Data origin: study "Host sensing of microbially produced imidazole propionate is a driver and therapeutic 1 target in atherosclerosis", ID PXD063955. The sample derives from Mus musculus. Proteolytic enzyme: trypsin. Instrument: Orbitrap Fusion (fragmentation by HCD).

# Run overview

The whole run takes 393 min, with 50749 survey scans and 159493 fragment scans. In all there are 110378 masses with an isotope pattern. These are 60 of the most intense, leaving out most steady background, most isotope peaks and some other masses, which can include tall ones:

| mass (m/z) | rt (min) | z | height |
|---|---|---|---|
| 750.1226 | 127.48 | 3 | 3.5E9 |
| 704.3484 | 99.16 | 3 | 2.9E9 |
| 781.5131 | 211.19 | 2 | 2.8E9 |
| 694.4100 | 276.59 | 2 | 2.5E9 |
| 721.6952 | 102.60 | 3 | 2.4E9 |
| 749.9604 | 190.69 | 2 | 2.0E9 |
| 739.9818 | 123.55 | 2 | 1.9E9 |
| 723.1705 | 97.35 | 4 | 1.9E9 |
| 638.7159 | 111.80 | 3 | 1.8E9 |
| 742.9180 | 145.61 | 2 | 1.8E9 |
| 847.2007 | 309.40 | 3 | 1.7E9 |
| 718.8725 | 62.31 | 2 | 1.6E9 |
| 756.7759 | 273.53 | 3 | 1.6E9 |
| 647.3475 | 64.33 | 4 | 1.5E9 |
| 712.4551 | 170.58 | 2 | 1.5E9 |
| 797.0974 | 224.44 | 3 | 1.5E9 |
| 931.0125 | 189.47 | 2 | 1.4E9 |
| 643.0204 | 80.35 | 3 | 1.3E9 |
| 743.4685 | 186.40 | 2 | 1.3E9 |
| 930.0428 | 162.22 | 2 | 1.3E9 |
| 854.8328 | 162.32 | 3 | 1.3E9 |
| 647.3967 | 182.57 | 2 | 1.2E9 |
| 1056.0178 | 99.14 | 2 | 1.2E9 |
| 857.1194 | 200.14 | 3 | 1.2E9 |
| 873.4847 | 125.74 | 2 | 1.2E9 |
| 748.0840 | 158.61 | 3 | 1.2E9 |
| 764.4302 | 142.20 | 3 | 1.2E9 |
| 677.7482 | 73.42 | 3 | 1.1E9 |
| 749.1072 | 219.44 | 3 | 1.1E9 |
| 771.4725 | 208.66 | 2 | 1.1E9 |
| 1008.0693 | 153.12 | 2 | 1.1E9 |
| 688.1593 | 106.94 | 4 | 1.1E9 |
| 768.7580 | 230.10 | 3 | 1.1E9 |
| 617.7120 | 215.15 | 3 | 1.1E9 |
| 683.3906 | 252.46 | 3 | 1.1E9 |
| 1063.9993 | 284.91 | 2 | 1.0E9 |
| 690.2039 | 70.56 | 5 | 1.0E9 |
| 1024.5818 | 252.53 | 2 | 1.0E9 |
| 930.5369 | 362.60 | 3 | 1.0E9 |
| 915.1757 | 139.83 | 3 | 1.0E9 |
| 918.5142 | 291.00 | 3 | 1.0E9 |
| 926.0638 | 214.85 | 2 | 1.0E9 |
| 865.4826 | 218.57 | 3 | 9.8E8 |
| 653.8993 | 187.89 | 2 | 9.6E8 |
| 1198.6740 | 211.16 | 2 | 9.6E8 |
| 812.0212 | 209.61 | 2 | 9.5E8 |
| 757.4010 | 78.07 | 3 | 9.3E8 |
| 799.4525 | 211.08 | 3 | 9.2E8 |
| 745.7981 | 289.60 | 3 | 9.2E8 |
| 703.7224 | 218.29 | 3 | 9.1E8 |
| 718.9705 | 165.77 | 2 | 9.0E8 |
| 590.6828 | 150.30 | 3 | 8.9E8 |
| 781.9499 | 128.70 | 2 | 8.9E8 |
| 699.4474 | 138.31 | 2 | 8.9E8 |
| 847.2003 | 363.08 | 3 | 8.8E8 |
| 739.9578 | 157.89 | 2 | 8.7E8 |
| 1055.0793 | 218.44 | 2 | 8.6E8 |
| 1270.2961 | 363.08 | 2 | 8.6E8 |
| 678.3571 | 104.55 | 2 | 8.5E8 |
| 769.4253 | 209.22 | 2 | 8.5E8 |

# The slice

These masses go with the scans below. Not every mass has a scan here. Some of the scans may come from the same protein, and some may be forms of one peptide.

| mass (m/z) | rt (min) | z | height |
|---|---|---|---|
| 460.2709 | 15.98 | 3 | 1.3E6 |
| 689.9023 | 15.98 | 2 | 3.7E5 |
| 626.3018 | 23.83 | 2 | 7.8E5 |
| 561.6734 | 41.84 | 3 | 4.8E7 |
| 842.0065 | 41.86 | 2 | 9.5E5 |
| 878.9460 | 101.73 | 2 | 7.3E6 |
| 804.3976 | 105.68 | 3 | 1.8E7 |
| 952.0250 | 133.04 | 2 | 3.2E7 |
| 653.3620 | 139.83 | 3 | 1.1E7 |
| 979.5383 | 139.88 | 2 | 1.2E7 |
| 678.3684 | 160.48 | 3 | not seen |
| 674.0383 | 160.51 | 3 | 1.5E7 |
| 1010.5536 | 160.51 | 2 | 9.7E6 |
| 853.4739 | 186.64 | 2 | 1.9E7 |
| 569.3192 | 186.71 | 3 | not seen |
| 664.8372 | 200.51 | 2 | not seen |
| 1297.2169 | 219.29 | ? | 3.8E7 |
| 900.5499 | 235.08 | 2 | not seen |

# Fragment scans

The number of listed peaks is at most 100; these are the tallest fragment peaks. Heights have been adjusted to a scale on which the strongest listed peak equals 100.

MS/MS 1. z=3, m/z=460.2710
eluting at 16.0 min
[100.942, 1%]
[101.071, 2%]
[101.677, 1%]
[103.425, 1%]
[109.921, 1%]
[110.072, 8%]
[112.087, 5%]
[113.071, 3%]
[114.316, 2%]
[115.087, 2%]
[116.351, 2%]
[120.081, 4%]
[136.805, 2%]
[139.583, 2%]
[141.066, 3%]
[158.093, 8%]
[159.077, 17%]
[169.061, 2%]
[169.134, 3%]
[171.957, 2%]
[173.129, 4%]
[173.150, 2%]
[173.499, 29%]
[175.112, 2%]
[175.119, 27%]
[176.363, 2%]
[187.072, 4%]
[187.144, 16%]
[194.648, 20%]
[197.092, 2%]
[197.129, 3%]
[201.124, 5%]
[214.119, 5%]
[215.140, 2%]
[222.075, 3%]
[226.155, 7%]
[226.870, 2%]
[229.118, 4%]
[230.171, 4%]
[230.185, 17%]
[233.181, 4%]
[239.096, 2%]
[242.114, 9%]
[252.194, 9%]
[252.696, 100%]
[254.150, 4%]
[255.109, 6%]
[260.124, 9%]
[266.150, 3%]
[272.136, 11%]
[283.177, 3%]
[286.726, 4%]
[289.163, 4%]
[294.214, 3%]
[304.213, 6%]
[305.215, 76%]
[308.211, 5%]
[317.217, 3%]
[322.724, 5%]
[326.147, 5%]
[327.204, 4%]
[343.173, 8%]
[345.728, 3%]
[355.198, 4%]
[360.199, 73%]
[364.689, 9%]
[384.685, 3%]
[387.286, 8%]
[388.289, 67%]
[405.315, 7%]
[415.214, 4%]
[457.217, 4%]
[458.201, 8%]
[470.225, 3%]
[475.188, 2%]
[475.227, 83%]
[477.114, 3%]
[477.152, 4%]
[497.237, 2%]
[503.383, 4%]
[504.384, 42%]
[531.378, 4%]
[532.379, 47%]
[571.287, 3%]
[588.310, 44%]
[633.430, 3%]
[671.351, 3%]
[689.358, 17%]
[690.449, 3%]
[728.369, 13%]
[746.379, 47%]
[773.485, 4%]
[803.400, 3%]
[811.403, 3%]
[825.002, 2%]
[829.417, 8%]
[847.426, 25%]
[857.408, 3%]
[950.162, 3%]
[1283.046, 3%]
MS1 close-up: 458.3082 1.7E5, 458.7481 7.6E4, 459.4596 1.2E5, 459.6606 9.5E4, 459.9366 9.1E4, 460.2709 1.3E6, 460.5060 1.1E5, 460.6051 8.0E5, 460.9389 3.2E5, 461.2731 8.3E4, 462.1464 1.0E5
Suggested sequence: K(+304.21)VTGTLDANR, probability 95%
Annotated peaks: 475.23 = y4, 305.22 = whole tag, 360.20 = y3, 532.38 = b2, 746.38 = y7, 588.31 = y5, 504.38 = a2, 175.12 = y1, 847.43 = y8, 689.36 = y6, 159.08 = TG internal, 187.14 = TL-CO internal, 728.37 = y7-H2O, 272.14 = y2-NH3, 242.11 = TGT-H2O internal, 364.69 = y7-H2O 2+, 260.12 = TGT internal, 829.42 = y8-H2O, 343.17 = y3-NH3, 158.09 = y1-NH3, 458.20 = y4-NH3, 405.32 = a1, 308.21 = b3-H2O 2+, 201.12 = VT internal, 112.09 = Imm-R-NH3, 173.13 = VT-CO internal, 187.07 = DA internal, 457.22 = y4-H2O, 415.21 = y8-H2O 2+, 773.49 = b5-H2O, 229.12 = LD internal, 289.16 = y2, 633.43 = b3, 141.07 = TG-H2O internal, 571.29 = y5-NH3, 197.13 = TL-H2O internal, 317.22 = b3 2+, 690.45 = b4, 345.73 = b4 2+, 671.35 = y6-H2O, 215.14 = TL internal

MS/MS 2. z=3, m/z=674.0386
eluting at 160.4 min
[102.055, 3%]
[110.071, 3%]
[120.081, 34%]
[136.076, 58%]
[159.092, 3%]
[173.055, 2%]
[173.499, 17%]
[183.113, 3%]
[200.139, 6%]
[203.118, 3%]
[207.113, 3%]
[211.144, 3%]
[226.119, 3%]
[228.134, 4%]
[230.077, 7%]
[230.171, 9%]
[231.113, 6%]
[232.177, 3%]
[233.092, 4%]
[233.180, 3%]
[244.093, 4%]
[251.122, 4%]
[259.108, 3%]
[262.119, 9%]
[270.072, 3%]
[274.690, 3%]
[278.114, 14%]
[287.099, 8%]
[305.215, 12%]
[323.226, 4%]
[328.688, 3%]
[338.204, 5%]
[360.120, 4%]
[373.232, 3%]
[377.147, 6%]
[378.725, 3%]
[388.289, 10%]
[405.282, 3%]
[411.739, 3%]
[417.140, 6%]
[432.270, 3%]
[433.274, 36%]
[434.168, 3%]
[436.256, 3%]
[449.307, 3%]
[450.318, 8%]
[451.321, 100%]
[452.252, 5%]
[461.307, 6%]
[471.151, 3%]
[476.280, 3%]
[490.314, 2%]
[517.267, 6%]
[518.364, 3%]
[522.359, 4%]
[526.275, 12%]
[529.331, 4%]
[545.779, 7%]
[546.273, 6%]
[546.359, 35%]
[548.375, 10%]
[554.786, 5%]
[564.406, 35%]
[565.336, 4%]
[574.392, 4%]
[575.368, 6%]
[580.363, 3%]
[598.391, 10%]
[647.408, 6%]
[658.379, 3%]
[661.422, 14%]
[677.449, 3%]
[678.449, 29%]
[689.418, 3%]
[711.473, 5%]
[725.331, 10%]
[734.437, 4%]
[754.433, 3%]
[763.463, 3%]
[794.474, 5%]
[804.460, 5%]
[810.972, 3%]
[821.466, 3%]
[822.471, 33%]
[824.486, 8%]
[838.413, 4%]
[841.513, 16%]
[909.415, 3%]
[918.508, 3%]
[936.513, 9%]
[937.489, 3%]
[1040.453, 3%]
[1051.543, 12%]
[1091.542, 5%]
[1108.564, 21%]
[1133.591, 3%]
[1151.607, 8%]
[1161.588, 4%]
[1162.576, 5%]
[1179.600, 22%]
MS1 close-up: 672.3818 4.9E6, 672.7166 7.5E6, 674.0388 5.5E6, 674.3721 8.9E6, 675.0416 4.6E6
Suggested sequence: (+304.21)-QLEFNDGAYNIK(+304.21), probability 99%
Annotated peaks: 451.32 = y1, 136.08 = Imm-Y, 433.27 = b1, 546.36 = b2, 564.41 = y2, 120.08 = Imm-F, 822.47 = b4, 678.45 = y3, 1179.60 = b8, 1108.56 = b7, 841.51 = y4, 278.11 = YN internal, 661.42 = y3-NH3, 1051.54 = b6, 305.22 = whole tag, 936.51 = b5, 262.12 = FN internal, 287.10 = NDG internal, 1151.61 = a8, 824.49 = y4-NH3, 230.08 = ND internal, 377.15 = FND internal, 200.14 = NI-CO internal, 647.41 = a3, 794.47 = a4, 804.46 = b4-H2O, 1091.54 = b7-NH3, 1162.58 = b8-NH3, 244.09 = DGA internal, 529.33 = b2-NH3, 1161.59 = b8-H2O, 228.13 = NI internal, 102.06 = Imm-E, 405.28 = a1, 518.36 = a2, 434.17 = FNDG internal, 918.51 = b5-H2O, 658.38 = b3-NH3, 173.06 = DG internal

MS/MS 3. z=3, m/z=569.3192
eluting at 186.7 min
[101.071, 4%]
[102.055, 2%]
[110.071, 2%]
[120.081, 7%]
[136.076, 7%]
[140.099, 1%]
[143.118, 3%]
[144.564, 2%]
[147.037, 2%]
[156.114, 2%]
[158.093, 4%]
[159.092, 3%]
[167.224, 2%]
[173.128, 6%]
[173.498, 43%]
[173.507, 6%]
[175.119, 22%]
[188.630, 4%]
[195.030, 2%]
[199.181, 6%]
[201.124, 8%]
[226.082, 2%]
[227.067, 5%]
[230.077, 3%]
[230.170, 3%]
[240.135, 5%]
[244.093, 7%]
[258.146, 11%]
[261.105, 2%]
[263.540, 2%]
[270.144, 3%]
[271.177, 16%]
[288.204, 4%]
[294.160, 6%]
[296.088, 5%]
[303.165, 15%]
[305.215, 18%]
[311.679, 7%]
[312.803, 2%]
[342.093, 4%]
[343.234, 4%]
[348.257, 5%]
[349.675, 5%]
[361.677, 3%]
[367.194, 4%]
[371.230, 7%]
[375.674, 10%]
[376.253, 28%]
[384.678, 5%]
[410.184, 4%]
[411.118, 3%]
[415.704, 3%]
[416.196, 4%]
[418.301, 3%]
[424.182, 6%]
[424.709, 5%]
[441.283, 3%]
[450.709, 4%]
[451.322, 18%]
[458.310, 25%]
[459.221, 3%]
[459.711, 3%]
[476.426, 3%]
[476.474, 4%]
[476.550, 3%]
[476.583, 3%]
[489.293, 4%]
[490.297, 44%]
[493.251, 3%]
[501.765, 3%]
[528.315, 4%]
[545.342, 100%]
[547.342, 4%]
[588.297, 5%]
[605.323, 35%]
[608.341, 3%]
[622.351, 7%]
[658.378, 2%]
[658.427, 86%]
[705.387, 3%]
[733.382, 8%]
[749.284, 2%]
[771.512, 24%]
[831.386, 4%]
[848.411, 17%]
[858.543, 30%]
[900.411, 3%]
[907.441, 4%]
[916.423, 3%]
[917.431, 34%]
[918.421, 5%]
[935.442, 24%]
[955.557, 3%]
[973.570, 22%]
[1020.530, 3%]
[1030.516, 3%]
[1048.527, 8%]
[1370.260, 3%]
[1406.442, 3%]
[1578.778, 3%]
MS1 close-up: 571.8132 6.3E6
Suggested sequence: (+304.21)-ANDQDSLISGILR, probability 99%
Annotated peaks: 545.34 = y5, 658.43 = y6, 490.30 = b2, 605.32 = b3, 917.43 = b6-H2O, 858.54 = y8, 376.25 = b1, 458.31 = y4, 935.44 = b6, 771.51 = y7, 973.57 = y9, 175.12 = y1, 305.22 = whole tag, 848.41 = b5, 271.18 = y2-NH3, 258.15 = ISG internal, 201.12 = SL internal, 1048.53 = b7, 733.38 = b4, 371.23 = LISG internal, 244.09 = DQ internal, 173.13 = SL-CO internal, 918.42 = b6-NH3, 348.26 = a1, 588.30 = b3-NH3, 240.14 = ISG-H2O internal, 831.39 = b5-NH3, 158.09 = y1-NH3, 288.20 = y2, 101.07 = Imm-Q, 528.32 = y5-NH3, 1020.53 = a7, 955.56 = y9-H2O, 1030.52 = b7-H2O, 705.39 = a4, 441.28 = y4-NH3, 230.08 = ND internal

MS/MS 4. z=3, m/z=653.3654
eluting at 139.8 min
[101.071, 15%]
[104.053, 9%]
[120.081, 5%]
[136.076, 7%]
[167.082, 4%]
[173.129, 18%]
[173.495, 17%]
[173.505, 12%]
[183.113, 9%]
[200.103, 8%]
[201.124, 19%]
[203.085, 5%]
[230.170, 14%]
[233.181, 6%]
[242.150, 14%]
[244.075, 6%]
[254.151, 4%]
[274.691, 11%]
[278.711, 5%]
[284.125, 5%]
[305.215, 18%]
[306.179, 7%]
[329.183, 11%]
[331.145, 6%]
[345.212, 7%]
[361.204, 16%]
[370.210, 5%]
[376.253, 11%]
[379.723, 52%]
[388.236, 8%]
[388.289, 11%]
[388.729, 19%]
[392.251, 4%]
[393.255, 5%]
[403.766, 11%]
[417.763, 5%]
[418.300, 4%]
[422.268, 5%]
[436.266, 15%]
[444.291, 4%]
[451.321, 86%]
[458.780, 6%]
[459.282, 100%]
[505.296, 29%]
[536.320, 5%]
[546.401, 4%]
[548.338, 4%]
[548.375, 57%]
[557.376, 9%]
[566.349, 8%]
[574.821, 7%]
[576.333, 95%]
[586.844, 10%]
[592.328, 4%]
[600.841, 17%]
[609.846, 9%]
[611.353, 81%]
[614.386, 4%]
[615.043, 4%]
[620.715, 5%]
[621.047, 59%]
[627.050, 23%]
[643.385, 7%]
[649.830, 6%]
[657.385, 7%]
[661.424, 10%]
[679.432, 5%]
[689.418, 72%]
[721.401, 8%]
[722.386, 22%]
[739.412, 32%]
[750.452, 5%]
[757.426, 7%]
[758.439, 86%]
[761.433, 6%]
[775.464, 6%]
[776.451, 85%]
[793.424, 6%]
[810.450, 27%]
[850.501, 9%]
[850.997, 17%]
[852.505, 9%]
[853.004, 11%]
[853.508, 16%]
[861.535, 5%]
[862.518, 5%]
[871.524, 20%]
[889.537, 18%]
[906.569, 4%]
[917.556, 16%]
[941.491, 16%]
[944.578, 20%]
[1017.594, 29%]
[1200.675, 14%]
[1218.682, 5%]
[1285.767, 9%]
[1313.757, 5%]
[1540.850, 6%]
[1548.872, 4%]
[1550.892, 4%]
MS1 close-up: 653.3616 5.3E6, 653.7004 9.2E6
Suggested sequence: (+304.21)-AEAISLQMAQC(+57.02)K(+304.21), probability 90%
Annotated peaks: 576.33 = b3, 451.32 = y1, 758.44 = b5-H2O, 776.45 = b5, 611.35 = y2, 689.42 = b4, 739.41 = y3, 505.30 = b2, 1017.59 = b7, 810.45 = y4, 722.39 = y3-NH3, 871.52 = b6-H2O, 201.12 = IS internal, 889.54 = b6, 305.22 = whole tag, 173.13 = IS-CO internal, 941.49 = y5, 101.07 = Imm-Q, 242.15 = LQ internal, 376.25 = b1, 329.18 = SLQ internal, 661.42 = a4, 104.05 = Imm-M, 183.11 = IS-H2O internal, 721.40 = y3-H2O, 200.10 = AQ internal, 306.18 = y2 2+, 331.15 = QMA internal, 793.42 = y4-NH3, 370.21 = y3 2+, 861.54 = a6, 203.09 = MA internal, 548.34 = a3

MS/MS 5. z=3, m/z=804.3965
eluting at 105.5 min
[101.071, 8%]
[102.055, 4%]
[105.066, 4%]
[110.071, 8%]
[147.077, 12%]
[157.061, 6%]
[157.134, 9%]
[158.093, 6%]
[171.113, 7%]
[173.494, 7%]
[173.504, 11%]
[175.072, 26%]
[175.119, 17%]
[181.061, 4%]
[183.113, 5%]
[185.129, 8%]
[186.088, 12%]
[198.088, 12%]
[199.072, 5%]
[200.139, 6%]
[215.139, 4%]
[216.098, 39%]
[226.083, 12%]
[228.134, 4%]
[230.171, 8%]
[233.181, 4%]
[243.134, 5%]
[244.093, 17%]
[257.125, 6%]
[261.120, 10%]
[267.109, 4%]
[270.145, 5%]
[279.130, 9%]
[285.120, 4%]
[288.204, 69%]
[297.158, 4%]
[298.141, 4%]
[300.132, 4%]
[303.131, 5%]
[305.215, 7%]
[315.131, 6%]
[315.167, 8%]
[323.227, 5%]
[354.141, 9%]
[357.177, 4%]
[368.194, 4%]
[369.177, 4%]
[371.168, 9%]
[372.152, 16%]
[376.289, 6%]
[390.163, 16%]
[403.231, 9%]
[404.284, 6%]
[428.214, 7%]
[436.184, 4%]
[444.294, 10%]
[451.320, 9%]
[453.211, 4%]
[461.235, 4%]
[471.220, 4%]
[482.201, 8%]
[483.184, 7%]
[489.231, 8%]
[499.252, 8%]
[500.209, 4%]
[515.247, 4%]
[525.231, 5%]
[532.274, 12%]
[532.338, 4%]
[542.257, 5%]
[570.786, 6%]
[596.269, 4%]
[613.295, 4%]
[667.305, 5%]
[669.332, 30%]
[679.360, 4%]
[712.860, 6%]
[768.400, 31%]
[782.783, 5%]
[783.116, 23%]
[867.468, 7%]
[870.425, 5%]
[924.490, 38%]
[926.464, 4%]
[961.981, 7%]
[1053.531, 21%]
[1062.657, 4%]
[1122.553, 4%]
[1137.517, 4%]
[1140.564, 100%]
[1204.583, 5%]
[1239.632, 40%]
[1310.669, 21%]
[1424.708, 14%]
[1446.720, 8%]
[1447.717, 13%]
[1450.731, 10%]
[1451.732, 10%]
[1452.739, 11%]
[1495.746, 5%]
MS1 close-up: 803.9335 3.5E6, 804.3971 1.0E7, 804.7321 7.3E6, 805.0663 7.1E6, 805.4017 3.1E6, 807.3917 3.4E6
Suggested sequence: no confident match

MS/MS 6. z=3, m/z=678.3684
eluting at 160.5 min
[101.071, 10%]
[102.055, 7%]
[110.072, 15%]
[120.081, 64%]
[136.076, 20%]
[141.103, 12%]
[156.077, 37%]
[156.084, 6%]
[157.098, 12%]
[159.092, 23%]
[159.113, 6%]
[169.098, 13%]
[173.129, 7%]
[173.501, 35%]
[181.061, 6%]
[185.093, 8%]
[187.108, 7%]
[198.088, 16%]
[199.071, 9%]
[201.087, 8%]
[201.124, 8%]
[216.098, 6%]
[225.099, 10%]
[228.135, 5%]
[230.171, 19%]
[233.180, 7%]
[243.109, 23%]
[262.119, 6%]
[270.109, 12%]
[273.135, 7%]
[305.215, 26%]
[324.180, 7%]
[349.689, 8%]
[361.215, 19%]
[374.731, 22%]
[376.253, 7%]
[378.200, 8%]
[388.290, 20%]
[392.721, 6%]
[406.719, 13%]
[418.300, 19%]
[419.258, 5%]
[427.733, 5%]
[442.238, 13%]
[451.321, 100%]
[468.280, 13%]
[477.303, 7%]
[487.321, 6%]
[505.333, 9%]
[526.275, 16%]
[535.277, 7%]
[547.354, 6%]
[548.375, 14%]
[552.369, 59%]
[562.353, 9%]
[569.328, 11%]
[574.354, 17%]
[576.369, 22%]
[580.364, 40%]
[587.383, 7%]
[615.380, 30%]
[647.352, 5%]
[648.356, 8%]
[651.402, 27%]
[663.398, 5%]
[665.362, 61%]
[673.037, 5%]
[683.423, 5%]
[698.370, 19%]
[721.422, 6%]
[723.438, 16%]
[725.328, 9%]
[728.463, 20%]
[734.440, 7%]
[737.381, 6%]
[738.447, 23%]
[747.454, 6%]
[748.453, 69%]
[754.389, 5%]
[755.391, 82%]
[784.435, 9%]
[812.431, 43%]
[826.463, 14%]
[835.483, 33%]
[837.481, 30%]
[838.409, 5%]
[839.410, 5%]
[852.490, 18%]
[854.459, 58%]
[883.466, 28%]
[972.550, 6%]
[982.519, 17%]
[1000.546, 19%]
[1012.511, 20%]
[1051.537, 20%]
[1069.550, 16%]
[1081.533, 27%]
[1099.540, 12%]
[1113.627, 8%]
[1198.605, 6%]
Suggested sequence: (+304.21)-LSC(+57.02)FAQ(+0.98)SVSPAEK(+304.21), probability 99%
Annotated peaks: 451.32 = y1, 748.45 = y4, 120.08 = Imm-F, 665.36 = b3, 812.43 = b4, 580.36 = y2, 835.48 = y5, 883.47 = b5, 651.40 = y3, 1081.53 = b7-H2O, 305.22 = whole tag, 374.73 = y4 2+, 1012.51 = b6, 418.30 = b1, 1099.54 = b7, 505.33 = b2, 784.44 = a4, 562.35 = y2-H2O, 102.06 = Imm-E, 487.32 = b2-H2O, 1198.61 = b8, 647.35 = b3-H2O

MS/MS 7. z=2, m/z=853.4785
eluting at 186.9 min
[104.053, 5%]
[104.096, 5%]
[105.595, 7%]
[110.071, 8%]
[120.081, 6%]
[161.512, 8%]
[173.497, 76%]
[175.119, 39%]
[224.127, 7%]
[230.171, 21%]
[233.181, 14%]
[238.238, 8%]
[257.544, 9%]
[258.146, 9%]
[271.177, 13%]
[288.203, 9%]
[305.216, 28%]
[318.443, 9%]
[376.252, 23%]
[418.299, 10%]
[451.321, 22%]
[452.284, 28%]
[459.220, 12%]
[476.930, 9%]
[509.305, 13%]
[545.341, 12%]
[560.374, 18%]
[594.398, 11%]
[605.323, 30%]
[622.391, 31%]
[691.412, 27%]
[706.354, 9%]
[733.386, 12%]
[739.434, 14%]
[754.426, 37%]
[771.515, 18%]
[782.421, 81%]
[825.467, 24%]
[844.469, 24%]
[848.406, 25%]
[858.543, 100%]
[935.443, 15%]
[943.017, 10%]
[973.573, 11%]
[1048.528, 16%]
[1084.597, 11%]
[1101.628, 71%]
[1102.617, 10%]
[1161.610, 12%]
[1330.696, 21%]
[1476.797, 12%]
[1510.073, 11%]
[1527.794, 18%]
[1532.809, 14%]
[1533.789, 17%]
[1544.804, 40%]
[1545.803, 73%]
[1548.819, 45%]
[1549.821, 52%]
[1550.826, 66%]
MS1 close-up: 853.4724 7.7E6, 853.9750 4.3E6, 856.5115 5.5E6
Same neutral mass as scan 3, at another charge and at about the same time. Recurring here: scan 3's b6, b7, y1, y2, y5, y7, y8 and y9.
Suggested sequence: (+304.21)-ANDQDSLISGILR, probability 90%
Annotated peaks: 858.54 = y8, 1101.63 = y10, 175.12 = y1, 605.32 = b3, 305.22 = whole tag, 848.41 = b5, 844.47 = prec-H2O 2+, 376.25 = b1, 1330.70 = y12, 771.52 = y7, 1048.53 = b7, 935.44 = b6, 271.18 = y2-NH3, 733.39 = b4, 1161.61 = b8, 545.34 = y5, 1084.60 = y10-NH3, 973.57 = y9, 288.20 = y2, 258.15 = ISG internal

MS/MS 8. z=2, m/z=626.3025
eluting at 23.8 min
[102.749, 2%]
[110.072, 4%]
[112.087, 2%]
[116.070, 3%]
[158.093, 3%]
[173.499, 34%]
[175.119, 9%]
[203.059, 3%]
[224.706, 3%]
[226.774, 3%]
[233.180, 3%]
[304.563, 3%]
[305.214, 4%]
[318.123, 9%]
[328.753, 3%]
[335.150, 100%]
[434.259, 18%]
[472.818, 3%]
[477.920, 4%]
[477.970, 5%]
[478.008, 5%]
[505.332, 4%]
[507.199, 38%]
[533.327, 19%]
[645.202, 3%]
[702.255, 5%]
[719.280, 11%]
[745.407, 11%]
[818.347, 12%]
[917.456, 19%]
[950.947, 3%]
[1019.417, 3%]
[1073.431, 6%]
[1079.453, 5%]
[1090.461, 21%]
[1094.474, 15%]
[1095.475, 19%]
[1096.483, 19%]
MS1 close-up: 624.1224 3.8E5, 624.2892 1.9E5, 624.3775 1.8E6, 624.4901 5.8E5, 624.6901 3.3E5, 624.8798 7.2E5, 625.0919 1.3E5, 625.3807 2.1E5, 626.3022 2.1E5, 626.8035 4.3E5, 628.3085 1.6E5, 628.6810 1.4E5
Suggested sequence: (+304.21)-EVPDGDC(+57.02)R, probability 99%
Annotated peaks: 335.15 = y2, 507.20 = y4, 917.46 = b6, 533.33 = b2, 434.26 = b1, 818.35 = y7, 745.41 = b4, 719.28 = y6, 175.12 = y1, 318.12 = y2-NH3, 702.26 = y6-NH3, 505.33 = a2, 305.21 = whole tag, 158.09 = y1-NH3, 112.09 = Imm-R-NH3

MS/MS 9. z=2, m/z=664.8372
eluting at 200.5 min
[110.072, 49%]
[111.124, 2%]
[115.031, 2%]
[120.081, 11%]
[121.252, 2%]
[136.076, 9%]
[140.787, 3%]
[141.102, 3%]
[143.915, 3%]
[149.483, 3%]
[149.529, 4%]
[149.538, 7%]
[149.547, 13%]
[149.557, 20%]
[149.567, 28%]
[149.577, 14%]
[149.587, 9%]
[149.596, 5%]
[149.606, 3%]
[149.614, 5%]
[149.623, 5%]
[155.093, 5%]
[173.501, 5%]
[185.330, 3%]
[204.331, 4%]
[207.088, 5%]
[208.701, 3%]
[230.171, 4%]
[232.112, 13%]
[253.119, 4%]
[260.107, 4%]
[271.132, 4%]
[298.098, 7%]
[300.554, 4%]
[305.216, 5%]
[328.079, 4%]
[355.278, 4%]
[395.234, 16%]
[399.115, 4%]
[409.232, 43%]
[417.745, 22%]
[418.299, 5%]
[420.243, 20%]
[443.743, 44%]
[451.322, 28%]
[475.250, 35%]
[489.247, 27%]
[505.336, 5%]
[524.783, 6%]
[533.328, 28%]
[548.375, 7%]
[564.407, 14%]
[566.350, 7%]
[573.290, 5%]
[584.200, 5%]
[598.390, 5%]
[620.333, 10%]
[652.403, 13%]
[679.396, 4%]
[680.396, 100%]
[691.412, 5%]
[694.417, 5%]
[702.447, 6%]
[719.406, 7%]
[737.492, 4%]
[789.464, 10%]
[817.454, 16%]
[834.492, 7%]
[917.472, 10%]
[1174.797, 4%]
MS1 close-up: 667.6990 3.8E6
Suggested sequence: no reliable match

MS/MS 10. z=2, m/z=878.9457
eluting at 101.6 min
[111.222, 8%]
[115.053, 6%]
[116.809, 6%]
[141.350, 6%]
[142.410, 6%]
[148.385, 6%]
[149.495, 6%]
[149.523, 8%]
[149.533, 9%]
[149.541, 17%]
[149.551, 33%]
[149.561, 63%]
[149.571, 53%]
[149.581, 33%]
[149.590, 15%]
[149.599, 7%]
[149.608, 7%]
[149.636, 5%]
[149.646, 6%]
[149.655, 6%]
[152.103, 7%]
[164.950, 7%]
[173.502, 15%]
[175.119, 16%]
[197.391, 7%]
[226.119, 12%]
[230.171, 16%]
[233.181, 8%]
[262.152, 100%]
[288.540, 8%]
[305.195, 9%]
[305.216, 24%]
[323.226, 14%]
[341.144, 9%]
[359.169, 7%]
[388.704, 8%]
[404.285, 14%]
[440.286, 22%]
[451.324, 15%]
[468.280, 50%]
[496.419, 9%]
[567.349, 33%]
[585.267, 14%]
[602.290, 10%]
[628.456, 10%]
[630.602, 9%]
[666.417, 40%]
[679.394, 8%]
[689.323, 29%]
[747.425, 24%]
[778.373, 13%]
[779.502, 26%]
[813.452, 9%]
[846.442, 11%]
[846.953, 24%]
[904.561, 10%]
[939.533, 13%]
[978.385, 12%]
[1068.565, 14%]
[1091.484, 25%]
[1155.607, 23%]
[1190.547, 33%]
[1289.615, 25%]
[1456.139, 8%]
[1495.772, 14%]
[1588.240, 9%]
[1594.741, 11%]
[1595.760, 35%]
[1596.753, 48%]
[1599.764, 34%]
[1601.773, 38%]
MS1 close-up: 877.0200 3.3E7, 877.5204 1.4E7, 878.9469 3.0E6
Suggested sequence: (+304.21)-YVVLC(+57.02)ESPQDSR, probability 99%
Annotated peaks: 262.15 = y2, 468.28 = b1, 666.42 = b3, 1190.55 = y10, 567.35 = b2, 689.32 = y6, 779.50 = b4, 1091.48 = y9, 1289.62 = y11, 305.22 = whole tag, 1155.61 = b7, 440.29 = a1, 175.12 = y1, 585.27 = y5-NH3, 1068.57 = b6, 939.53 = b5, 602.29 = y5, 341.14 = PQD internal, 359.17 = y3-H2O

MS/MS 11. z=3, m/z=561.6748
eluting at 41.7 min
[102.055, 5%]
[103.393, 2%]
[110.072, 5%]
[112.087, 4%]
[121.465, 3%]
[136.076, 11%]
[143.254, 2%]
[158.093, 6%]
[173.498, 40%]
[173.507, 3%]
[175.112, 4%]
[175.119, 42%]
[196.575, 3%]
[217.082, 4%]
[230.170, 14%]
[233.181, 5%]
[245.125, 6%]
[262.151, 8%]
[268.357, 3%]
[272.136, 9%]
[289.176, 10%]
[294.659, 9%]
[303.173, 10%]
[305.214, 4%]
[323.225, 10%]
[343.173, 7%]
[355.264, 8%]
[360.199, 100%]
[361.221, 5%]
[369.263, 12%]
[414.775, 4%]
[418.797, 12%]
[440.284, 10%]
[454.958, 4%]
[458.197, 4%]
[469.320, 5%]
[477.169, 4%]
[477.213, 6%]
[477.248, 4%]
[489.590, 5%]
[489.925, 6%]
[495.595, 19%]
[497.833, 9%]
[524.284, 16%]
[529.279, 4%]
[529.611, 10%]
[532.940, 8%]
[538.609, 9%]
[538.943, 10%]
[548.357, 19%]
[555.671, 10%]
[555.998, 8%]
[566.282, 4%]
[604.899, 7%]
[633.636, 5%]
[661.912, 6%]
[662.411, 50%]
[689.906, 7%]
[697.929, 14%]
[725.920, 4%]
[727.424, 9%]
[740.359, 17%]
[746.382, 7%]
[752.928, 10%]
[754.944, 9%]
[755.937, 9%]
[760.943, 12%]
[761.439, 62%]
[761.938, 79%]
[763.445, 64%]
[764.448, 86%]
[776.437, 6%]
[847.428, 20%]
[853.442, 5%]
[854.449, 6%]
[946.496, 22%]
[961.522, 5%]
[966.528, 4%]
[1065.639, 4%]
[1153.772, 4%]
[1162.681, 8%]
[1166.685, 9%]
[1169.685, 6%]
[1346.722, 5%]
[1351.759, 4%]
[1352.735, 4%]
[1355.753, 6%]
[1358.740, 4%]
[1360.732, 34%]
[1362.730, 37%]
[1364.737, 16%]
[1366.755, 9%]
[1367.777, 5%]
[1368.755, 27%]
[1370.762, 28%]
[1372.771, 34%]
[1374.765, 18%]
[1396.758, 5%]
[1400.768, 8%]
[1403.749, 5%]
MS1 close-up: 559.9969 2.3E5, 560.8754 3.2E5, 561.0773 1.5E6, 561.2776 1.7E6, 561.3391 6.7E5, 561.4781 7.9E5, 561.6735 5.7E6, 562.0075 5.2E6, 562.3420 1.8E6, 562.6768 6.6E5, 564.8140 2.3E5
Against scan 1, the neutral mass is about 304.21 Da heavier. Recurring here: scan 1's y1, y3, y7 and y8. Moved by the same mass, divided by the ion's charge: scan 1's b3 2+ to 469.32, b4 2+ to 497.83.
Suggested sequence: (+304.21)-K(+304.21)VTGTLDANR, probability 99%
Annotated peaks: 360.20 = y3, 662.41 = b7 2+, 175.12 = y1, 946.50 = y9, 847.43 = y8, 548.36 = b5 2+, 697.93 = b8 2+, 369.26 = b1 2+, 418.80 = b2 2+, 555.67 = prec-H2O 3+, 754.94 = b9 2+, 294.66 = y5 2+, 272.14 = y2-NH3, 497.83 = b4 2+, 556.00 = prec-NH3 3+, 604.90 = b6 2+, 746.38 = y7, 343.17 = y3-NH3, 158.09 = y1-NH3, 469.32 = b3 2+, 112.09 = Imm-R-NH3, 305.21 = whole tag, 458.20 = y4-NH3

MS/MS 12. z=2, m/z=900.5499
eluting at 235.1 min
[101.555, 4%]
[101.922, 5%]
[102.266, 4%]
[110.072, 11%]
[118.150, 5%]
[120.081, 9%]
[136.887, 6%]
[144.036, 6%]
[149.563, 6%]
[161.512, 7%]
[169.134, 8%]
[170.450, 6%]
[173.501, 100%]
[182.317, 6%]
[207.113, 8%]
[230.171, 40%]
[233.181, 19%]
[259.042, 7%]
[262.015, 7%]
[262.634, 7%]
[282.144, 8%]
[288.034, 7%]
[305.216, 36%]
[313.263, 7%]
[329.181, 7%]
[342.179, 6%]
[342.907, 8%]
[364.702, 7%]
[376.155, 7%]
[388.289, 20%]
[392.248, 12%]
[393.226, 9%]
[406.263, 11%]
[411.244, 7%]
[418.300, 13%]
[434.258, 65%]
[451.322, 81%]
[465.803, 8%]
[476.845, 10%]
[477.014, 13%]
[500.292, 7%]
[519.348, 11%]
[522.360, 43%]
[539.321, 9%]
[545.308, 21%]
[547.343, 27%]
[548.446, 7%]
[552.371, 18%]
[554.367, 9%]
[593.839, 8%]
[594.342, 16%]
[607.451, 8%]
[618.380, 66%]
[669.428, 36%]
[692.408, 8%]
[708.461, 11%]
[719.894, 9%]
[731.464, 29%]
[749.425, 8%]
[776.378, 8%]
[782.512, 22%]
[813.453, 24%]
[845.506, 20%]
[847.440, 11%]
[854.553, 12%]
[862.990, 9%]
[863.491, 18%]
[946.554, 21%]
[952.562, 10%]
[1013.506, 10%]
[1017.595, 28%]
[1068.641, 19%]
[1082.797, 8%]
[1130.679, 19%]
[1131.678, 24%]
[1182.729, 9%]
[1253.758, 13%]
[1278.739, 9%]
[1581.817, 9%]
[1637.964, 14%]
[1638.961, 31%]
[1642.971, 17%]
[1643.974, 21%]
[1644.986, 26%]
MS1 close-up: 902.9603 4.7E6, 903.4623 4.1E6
Suggested sequence: (+304.21)-ELALNTALFAK(+304.21) via the M+1 peak, probability 90%
Annotated peaks: 451.32 = y1, 618.38 = b3, 434.26 = b1, 522.36 = y2, 669.43 = y3, 305.22 = whole tag, 731.46 = b4, 1017.60 = b7, 547.34 = b2, 1131.68 = b8 isotope, 782.51 = y4, 946.55 = b6, 845.51 = b5, 1130.68 = b8, 1068.64 = y7, 519.35 = a2, 406.26 = a1, 120.08 = Imm-F, 329.18 = LNT internal

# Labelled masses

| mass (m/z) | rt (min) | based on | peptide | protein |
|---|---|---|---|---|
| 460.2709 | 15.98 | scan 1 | K(+304.21)VTGTLDANR | Fscn1 |
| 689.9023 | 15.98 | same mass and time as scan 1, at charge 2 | K(+304.21)VTGTLDANR | Fscn1 |
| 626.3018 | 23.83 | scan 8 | (+304.21)-EVPDGDC(+57.02)R | Fscn1 |
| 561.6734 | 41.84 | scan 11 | (+304.21)-K(+304.21)VTGTLDANR | Fscn1 |
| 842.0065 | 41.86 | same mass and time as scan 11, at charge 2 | (+304.21)-K(+304.21)VTGTLDANR | Fscn1 |
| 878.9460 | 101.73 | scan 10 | (+304.21)-YVVLC(+57.02)ESPQDSR | Tbc1d15 |
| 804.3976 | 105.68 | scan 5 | unlabelled | - |
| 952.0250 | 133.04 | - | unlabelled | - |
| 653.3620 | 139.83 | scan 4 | (+304.21)-AEAISLQMAQC(+57.02)K(+304.21) | Tbc1d15 |
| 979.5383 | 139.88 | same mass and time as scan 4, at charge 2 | (+304.21)-AEAISLQMAQC(+57.02)K(+304.21) | Tbc1d15 |
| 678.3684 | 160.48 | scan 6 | (+304.21)-LSC(+57.02)FAQ(+0.98)SVSPAEK(+304.21) | Fscn1 |
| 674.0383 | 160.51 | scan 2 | (+304.21)-QLEFNDGAYNIK(+304.21) | Fscn1 |
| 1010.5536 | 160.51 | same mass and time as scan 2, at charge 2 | (+304.21)-QLEFNDGAYNIK(+304.21) | Fscn1 |
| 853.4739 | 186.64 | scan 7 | (+304.21)-ANDQDSLISGILR | Tbc1d15 |
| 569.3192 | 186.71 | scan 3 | (+304.21)-ANDQDSLISGILR | Tbc1d15 |
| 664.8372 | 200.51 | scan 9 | unlabelled | - |
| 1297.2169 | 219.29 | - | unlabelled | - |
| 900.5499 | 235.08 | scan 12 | (+304.21)-ELALNTALFAK(+304.21) via the M+1 peak | Snx1 |

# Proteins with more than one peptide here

- Scans 1, 2, 6, 8 and 11: 4 peptides of Fascin (Fscn1, Q61553). These scans cover residues 83-90, 119-131, 399-408 and 415-426 of its 493 residues.
- Scans 3, 4, 7 and 10: 3 peptides of TBC1 domain family member 15 (Tbc1d15, Q9CXF4). These scans cover residues 27-39, 180-191 and 590-601 of its 671 residues.